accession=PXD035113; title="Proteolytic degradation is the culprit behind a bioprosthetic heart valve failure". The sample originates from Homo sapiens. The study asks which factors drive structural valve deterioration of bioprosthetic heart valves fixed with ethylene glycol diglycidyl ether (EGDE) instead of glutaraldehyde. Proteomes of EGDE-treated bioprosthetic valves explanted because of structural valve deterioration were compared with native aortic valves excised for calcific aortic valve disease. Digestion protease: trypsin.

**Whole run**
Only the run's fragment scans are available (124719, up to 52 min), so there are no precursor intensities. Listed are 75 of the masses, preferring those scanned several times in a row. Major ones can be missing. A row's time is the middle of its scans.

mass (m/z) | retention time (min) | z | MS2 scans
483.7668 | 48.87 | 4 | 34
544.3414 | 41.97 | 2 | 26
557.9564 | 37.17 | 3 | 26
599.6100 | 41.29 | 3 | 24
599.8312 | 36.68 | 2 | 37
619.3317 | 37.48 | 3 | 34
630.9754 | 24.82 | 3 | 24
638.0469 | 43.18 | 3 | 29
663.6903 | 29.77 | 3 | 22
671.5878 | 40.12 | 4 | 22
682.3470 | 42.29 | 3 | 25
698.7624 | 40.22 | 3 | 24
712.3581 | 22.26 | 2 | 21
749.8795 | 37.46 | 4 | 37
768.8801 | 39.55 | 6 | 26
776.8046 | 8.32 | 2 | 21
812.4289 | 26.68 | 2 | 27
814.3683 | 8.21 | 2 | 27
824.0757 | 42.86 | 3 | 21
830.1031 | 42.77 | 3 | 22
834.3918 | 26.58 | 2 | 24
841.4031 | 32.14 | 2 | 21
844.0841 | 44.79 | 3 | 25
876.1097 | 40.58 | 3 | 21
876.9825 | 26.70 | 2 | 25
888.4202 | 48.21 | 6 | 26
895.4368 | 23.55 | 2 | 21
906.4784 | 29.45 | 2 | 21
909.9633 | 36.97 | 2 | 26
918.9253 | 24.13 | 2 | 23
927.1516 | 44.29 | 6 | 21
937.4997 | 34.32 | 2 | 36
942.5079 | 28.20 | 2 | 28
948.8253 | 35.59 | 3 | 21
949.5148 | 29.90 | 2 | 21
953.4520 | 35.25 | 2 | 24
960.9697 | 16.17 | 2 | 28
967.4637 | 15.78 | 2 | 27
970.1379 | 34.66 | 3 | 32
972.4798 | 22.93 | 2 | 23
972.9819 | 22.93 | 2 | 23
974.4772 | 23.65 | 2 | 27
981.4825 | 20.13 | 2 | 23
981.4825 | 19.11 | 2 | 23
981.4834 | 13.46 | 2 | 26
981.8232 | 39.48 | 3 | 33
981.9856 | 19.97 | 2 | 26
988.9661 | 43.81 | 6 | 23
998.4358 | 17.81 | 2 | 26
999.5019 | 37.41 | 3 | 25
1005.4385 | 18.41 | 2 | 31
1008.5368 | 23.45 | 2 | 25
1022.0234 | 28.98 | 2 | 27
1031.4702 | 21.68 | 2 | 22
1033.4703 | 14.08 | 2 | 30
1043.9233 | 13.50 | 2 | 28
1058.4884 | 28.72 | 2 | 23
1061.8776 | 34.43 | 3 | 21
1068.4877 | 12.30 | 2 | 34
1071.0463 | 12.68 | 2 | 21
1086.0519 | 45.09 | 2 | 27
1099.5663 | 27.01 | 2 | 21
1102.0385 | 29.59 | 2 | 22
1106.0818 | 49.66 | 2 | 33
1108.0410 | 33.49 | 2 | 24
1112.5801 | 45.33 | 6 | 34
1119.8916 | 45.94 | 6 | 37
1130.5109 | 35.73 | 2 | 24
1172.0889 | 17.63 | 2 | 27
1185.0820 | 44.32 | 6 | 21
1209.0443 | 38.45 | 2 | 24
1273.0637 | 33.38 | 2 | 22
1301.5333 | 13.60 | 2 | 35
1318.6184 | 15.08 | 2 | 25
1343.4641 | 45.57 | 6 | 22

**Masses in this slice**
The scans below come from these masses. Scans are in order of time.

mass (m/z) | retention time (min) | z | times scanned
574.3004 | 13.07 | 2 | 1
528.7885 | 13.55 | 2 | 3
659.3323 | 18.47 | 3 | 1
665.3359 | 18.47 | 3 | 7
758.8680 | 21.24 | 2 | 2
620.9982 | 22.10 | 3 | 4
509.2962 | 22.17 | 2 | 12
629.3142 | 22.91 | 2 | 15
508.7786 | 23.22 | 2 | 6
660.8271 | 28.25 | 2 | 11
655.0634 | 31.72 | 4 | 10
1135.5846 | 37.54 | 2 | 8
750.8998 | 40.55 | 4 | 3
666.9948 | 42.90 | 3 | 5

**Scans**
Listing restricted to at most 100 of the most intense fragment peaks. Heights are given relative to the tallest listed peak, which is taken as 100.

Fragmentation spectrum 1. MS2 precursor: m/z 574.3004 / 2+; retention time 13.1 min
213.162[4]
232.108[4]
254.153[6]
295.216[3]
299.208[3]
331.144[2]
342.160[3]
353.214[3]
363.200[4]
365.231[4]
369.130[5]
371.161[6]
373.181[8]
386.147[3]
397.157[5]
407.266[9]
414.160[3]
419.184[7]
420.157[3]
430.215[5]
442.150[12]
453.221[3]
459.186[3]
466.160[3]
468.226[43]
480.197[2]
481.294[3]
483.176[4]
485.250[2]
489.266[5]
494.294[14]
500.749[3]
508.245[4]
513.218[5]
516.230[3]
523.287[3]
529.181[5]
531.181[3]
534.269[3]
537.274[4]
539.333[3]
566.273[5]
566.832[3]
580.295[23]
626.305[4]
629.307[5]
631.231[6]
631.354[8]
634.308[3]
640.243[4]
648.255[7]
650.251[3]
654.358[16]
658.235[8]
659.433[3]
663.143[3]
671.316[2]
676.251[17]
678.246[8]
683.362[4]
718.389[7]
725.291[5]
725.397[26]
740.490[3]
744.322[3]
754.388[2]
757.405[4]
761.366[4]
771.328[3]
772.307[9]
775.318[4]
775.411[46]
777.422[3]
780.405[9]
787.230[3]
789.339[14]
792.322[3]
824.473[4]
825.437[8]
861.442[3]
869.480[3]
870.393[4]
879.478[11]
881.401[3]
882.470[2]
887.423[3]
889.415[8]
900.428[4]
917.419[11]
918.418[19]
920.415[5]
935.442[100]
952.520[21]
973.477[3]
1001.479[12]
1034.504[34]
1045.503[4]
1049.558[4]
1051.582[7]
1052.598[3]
Assignment: LVC[Carbamidomethyl]GSHSFIK (prob. 99%)
Peak annotations:
935.442 y8
775.411 y7
468.226 y8(2+)
1034.504 y9
918.418 y8-NH3
494.294 y4
1001.479 b9
442.150 internal-C[Carbamidomethyl]GSH
917.419 y8-H2O
407.266 y3
631.354 y5
718.389 y6
430.215 b4
213.162 b2
757.405 y7-H2O
870.393 b8-H2O
485.250 internal-HSFI

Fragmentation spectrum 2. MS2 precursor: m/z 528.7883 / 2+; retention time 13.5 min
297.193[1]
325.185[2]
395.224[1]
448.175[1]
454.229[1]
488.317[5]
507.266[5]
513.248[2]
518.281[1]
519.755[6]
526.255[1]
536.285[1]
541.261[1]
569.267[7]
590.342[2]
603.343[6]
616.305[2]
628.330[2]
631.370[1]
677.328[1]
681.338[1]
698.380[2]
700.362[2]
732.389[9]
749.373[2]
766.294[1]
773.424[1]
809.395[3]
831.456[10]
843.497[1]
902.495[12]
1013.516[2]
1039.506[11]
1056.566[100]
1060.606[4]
Assignment: [Delta:H(2)C(2)]-LQGEADAAKK (prob. 25%)
Peak annotations:
1056.566 precursor
732.389 y7
603.343 y6
507.266 b5-H2O
325.185 b3
297.193 a3
454.229 b4

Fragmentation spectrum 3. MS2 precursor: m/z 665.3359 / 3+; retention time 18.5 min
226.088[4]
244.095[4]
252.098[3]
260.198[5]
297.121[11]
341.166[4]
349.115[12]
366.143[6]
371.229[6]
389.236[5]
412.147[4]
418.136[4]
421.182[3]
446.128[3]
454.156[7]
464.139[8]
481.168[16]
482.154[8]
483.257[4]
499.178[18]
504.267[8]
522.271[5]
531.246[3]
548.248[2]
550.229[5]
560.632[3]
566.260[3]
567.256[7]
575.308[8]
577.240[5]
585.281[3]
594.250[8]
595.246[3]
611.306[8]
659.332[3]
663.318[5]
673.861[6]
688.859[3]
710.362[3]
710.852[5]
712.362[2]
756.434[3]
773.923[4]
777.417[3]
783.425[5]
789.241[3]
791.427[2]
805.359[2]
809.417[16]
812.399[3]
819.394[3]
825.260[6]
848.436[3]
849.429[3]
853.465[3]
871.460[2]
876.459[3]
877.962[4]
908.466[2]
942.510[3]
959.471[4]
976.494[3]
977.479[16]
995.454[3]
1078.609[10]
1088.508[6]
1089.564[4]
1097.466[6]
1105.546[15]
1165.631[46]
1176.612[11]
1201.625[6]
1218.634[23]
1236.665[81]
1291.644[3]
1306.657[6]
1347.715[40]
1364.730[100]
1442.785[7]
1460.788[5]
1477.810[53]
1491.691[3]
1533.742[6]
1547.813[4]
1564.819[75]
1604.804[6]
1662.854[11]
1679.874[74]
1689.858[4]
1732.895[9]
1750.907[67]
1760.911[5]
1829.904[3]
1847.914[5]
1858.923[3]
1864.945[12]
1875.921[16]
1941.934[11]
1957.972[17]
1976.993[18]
Assignment: ENADSLQASLRPHADELK (prob. 99%)
Peak annotations:
1364.730 y12
1236.665 y11
1564.819 y14
1679.874 y15
1750.907 y16
1477.810 y13
1165.631 y10
1347.715 y12-NH3
499.178 b5-H2O
809.417 y7
1864.945 y17
297.121 b3-H2O
1662.854 y15-NH3
1078.609 y9
1732.895 y16-H2O
575.308 y5
504.267 y4
371.229 y3-H2O
673.861 y12-H2O(2+)
1460.788 y13-NH3
1847.914 b17
389.236 y3
260.198 y2
550.229 internal-PHADE
244.095 b2
412.147 b4-H2O
483.257 y8(2+)
1547.813 y14-NH3
773.923 y14-H2O(2+)
659.332 precursor-H2O(3+)
710.362 b13(2+)
560.632 y15(3+)
1829.904 b17-H2O
421.182 internal-PHAD
712.362 y6

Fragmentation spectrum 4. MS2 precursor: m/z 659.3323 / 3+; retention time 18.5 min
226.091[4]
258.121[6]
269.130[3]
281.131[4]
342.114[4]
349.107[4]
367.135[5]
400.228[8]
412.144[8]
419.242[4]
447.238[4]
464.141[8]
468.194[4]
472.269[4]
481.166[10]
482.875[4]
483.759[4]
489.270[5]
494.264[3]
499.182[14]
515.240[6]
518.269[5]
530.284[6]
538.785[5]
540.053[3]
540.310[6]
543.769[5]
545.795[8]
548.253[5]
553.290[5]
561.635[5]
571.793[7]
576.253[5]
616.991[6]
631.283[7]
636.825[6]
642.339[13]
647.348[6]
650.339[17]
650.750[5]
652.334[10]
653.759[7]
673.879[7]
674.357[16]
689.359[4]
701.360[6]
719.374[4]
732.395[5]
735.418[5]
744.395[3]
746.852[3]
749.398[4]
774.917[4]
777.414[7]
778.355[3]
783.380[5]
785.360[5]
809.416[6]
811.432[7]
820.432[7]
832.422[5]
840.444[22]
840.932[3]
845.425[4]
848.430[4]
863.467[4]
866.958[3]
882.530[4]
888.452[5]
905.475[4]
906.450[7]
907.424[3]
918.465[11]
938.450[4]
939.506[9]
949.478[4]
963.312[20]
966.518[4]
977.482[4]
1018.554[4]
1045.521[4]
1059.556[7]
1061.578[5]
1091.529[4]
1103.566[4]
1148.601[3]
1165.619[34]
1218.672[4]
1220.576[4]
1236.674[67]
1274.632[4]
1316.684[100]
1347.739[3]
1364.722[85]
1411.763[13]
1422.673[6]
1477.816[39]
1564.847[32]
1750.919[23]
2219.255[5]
Assignment: unassigned

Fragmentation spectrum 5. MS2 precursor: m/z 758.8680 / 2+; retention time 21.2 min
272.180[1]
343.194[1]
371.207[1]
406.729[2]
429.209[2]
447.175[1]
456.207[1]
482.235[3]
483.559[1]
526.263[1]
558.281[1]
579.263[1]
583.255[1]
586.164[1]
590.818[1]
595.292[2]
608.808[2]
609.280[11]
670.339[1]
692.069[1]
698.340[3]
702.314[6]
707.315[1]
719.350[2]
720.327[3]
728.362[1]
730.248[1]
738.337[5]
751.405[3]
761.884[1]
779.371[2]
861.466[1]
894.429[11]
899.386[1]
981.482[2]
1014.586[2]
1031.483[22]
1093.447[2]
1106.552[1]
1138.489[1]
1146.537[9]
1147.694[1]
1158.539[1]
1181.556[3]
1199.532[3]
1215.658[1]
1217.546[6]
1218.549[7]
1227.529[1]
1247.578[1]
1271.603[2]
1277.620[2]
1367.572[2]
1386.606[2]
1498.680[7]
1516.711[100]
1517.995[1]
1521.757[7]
Assignment: LWADHGVQAC[Carbamidomethyl]FGR (prob. 90%)
Peak annotations:
1516.711 precursor
1031.483 y9
894.429 y8
609.280 y11(2+)
1218.549 y11 M+1
702.314 y12(2+)
1217.546 y11
738.337 y6
1199.532 y11-H2O
1386.606 y12-NH3
779.371 b7
272.180 a2
1138.489 b10
371.207 b3

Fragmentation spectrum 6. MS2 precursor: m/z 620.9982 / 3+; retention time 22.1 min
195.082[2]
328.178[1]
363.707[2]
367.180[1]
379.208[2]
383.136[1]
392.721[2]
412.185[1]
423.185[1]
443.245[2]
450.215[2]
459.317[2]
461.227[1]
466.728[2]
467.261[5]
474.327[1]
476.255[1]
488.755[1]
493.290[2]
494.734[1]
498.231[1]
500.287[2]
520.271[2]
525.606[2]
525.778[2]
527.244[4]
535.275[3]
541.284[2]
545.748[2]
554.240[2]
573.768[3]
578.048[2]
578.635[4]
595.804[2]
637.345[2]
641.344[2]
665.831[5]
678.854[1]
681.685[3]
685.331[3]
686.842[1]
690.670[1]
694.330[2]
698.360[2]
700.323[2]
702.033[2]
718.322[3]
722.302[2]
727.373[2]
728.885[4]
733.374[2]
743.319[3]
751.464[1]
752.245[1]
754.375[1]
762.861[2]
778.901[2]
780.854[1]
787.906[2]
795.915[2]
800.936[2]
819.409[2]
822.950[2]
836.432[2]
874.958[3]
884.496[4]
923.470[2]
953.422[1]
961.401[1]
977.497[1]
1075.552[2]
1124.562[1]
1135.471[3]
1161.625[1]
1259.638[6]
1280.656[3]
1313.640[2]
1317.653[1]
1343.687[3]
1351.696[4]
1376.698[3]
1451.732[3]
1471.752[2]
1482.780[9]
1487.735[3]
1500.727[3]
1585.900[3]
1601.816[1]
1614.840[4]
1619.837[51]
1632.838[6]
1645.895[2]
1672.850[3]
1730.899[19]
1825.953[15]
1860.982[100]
Assignment: unassigned

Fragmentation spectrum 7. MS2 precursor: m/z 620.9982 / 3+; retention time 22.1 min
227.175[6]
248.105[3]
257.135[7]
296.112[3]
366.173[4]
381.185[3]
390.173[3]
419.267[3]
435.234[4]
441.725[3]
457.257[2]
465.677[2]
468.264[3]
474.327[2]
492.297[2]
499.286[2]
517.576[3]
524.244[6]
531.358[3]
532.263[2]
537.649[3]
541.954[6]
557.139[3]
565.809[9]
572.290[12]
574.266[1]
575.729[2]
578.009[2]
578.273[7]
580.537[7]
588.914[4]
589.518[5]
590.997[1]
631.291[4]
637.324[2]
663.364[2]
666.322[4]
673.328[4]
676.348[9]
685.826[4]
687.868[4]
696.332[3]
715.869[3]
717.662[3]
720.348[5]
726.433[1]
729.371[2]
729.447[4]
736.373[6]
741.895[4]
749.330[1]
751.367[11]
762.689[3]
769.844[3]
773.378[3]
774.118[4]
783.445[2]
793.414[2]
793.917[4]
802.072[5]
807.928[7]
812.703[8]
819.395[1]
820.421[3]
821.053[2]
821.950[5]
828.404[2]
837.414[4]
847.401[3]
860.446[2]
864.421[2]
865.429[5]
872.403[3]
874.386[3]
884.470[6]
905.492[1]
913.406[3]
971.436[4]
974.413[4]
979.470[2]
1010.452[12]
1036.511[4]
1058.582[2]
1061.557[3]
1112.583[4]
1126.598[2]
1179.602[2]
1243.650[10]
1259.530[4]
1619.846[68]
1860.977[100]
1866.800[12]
Assignment: LQHLENELTH[Carbamidomethyl]DIITK (prob. 55%); or LQHLENELTHD[Carbamidomethyl]IITK (prob. 20%)
These differ only in where the modification sits.
Peak annotations, taking the likeliest candidate:
1860.977 precursor
1619.846 y13
676.348 y11-H2O(2+)
524.244 internal-LTH[Carbamidomethyl]D
884.470 y7
685.826 b11-NH3(2+)
741.895 y12(2+)
847.401 b7-NH3
492.297 b4
474.327 y4
864.421 b7
783.445 y6
1126.598 y9
499.286 y8(2+)

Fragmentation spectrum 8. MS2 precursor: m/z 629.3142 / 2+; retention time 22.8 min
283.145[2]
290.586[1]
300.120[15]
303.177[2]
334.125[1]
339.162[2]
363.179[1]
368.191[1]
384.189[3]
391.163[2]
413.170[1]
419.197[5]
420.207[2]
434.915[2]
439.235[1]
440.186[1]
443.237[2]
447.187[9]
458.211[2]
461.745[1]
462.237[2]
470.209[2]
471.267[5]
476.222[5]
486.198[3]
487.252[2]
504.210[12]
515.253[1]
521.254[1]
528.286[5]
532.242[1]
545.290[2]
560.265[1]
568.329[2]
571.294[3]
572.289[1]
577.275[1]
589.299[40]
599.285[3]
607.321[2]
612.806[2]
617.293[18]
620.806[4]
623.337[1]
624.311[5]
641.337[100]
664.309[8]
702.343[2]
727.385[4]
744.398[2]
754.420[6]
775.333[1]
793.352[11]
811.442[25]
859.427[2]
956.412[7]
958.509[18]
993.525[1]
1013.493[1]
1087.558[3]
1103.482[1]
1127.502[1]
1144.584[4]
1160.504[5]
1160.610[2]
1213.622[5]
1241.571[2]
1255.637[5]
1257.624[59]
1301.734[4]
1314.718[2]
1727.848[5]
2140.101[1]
Assignment: no peptide assigned

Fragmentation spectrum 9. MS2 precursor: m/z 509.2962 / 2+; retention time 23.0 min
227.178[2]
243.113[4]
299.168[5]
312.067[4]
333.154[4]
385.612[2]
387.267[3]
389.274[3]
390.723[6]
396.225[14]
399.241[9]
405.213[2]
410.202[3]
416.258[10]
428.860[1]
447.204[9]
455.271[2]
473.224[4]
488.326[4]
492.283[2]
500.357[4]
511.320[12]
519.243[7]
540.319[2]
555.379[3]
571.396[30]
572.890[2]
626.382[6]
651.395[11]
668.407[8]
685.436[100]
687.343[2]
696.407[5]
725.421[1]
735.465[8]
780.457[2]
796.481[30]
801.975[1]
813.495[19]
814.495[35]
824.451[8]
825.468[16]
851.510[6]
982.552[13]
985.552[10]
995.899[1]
Assignment: GFQNALIVR (prob. 99%)
Peak annotations:
685.436 y6
571.396 y5
796.481 y7-NH3
813.495 y7
825.468 b8-H2O
447.204 b4
668.407 y6-NH3
333.154 b3
500.357 y4
387.267 y3
227.178 internal-LI

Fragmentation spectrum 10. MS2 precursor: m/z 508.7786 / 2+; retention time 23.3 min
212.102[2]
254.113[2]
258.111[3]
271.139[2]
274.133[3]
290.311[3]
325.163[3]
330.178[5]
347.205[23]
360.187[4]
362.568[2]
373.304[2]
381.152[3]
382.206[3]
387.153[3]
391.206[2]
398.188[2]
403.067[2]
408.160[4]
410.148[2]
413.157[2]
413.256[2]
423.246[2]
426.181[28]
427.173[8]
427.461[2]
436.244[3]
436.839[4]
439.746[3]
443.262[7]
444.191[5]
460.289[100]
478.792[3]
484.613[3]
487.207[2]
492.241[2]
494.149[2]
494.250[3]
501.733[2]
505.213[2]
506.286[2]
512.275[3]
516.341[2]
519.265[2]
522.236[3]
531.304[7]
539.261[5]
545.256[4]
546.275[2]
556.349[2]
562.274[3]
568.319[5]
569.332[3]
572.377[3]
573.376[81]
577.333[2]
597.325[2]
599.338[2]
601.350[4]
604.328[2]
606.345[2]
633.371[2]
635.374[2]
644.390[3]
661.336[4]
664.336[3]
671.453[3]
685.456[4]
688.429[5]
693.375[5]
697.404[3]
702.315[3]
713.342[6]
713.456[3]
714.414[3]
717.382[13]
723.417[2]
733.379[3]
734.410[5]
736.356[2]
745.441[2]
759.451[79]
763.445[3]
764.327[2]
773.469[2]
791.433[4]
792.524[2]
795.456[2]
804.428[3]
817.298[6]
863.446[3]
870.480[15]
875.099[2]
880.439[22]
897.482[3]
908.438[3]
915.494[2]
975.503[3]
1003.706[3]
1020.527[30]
Assignment: EQWILTAR (prob. 99%)
Peak annotations:
460.289 y4
573.376 y5
759.451 y6
426.181 b3-H2O
347.205 y3
870.480 y7-NH3
443.262 y4-NH3
330.178 y3-NH3
539.261 b4-H2O
444.191 b3
258.111 b2
556.349 y5-NH3
413.256 internal-WIL

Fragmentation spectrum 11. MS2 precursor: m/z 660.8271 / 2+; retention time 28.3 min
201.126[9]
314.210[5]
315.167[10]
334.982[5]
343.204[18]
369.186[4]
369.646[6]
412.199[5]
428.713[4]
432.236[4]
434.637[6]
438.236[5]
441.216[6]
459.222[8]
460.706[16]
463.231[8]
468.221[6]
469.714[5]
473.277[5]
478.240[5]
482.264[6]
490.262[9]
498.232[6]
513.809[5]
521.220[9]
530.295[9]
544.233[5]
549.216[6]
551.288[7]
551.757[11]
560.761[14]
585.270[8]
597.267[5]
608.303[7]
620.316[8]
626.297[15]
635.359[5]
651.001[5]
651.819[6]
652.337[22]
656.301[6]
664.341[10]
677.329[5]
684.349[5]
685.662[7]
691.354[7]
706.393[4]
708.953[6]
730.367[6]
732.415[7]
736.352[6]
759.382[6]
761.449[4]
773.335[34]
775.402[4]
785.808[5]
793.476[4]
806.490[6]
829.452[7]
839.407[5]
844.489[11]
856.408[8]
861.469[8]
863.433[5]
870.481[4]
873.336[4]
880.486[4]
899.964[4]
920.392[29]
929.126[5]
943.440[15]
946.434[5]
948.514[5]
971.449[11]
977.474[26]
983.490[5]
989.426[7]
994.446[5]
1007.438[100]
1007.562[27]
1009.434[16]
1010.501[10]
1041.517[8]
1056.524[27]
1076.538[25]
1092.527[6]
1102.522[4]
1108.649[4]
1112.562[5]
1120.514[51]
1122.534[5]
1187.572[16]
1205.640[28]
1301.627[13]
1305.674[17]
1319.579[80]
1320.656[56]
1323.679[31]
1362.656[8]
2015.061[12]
Assignment: SLLSFM[Oxidation]QGYMK (prob. 90%)
Peak annotations:
1007.438 y8
1120.514 y9
773.335 y6
920.392 y7
1056.524 y9-CH4SO
460.706 y7(2+)
943.440 y8-CH4SO
626.297 y5
560.761 y9(2+)
551.757 y9-H2O(2+)
530.295 b5-H2O
201.126 b2
856.408 y7-CH4SO
608.303 y10-H2O(2+)
989.426 y8-H2O
498.232 y4
441.216 y3
651.819 precursor-H2O(2+)
677.329 b6-H2O
314.210 b3
1102.522 y9-H2O

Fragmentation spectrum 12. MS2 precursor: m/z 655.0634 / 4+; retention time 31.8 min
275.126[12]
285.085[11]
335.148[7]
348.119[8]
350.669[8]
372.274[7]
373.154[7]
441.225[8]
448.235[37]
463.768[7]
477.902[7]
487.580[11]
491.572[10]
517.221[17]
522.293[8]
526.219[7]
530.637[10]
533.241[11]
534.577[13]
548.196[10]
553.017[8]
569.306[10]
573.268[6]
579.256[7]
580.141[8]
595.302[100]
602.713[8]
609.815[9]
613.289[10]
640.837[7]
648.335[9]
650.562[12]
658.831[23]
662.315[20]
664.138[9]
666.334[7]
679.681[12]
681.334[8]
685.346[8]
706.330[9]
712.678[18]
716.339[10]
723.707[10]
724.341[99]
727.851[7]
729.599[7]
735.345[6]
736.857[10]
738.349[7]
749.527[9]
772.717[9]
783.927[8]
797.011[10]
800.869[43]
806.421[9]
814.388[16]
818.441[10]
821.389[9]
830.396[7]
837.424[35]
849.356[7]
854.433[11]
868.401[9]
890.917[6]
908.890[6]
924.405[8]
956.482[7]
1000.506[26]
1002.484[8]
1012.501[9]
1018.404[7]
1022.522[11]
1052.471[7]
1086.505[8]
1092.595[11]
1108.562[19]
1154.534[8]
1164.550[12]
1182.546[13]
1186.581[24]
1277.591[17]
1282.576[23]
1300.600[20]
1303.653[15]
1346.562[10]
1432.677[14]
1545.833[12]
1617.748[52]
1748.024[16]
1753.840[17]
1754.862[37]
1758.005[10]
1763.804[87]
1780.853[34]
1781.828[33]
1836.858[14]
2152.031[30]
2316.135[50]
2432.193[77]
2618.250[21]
Assignment: WDFDNRPHILHGEYIEFIC[Carbamidomethyl]R (prob. 99%)
Peak annotations:
595.302 y4
724.341 y5
1763.804 b14-NH3
1617.748 b13
2316.135 y18
800.869 b13-NH3(2+)
448.235 y3
837.424 y6
1780.853 b14
2152.031 b17-H2O
1000.506 y7
662.315 y10(2+)
1277.591 b10-NH3
650.562 precursor-H2O(4+)
716.339 b11(2+)
723.707 y17(3+)
706.330 y5-H2O
772.717 y18(3+)
685.346 y16(3+)
526.219 b8-NH3(2+)
335.148 y2
477.902 b11(3+)
890.917 b14(2+)

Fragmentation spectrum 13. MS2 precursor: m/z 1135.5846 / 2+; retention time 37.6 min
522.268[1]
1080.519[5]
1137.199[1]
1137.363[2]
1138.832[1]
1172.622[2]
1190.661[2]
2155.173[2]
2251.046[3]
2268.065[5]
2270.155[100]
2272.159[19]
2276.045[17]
Assignment: DGHVILQLNSIPSSDFLC[Carbamidomethyl]VR (prob. 60%)
Peak annotations:
2270.155 precursor
1080.519 y9
1190.661 b11
1172.622 b11-H2O
2155.173 y19
522.268 b5

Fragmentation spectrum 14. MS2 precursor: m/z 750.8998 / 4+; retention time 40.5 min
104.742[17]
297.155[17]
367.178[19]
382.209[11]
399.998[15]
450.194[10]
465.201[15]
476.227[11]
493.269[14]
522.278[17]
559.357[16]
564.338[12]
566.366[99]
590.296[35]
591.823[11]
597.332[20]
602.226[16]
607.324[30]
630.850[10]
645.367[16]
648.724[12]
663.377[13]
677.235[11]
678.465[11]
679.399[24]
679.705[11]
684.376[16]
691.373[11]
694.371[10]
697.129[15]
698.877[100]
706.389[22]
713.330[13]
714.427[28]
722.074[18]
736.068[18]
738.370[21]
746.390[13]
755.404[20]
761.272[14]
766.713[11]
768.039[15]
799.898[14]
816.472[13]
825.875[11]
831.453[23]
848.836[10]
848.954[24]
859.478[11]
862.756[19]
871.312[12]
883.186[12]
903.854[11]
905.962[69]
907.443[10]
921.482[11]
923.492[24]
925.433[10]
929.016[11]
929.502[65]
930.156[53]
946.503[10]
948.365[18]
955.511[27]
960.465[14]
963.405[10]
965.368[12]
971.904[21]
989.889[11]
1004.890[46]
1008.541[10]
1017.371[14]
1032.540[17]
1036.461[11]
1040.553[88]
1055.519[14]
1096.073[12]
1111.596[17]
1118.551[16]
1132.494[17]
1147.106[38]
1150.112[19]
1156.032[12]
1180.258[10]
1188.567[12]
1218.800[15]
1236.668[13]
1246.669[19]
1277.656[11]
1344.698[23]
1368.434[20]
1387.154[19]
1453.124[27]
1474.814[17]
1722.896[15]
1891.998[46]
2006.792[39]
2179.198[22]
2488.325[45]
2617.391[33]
Assignment: SQPAQPVNVGLVDWITLAHDHYTIAVR (prob. 90%)
Peak annotations:
698.877 y12(2+)
1040.553 y18(2+)
905.962 y15(2+)
1891.998 y16-H2O
1147.106 y20(2+)
2617.391 y23
607.324 internal-PAQPVN
955.511 y16(2+)
1344.698 y24(2+)
2179.198 y19
755.404 y13(2+)
297.155 internal-QPA
559.357 y5
697.129 y25(4+)
746.390 precursor-H2O(4+)
1236.668 y22-NH3(2+)
1277.656 y11-H2O
859.478 y7
921.482 b9
946.503 y16-H2O(2+)

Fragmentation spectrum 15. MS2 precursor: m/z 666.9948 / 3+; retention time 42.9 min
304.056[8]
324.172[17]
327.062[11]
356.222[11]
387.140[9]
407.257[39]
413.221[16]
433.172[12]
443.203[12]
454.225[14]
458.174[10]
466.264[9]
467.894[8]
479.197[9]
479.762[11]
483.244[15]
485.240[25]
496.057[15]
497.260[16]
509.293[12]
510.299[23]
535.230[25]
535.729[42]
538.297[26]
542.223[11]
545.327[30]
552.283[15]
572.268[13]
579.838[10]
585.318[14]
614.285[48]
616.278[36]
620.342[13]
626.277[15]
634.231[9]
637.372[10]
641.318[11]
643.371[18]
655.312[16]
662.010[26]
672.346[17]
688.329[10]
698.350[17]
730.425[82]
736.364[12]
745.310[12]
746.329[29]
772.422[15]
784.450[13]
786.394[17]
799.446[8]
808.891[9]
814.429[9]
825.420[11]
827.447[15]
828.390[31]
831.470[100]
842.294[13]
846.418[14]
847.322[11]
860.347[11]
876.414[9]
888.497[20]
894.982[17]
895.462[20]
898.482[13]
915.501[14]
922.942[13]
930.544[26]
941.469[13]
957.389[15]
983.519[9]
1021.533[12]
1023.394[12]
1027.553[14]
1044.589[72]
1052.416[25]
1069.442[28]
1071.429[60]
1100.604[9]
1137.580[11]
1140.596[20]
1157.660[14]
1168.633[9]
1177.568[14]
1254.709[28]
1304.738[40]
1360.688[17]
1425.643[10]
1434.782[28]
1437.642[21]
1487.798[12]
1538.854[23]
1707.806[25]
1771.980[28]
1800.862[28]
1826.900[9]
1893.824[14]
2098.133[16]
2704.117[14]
Assignment: no reliable match

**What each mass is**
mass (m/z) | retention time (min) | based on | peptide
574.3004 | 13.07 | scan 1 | LVC[Carbamidomethyl]GSHSFIK
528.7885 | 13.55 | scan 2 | [Delta:H(2)C(2)]-LQGEADAAKK (only a guess)
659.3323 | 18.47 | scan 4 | unlabelled
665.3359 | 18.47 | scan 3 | ENADSLQASLRPHADELK
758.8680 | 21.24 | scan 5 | LWADHGVQAC[Carbamidomethyl]FGR
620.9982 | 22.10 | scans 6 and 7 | LQHLENELTH[Carbamidomethyl]DIITK (uncertain)
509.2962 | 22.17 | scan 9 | GFQNALIVR
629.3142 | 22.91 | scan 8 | unlabelled
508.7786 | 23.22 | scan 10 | EQWILTAR
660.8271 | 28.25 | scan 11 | SLLSFM[Oxidation]QGYMK
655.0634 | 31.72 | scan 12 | WDFDNRPHILHGEYIEFIC[Carbamidomethyl]R
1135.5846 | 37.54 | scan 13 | DGHVILQLNSIPSSDFLC[Carbamidomethyl]VR (uncertain)
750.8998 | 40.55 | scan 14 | SQPAQPVNVGLVDWITLAHDHYTIAVR
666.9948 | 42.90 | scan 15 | unlabelled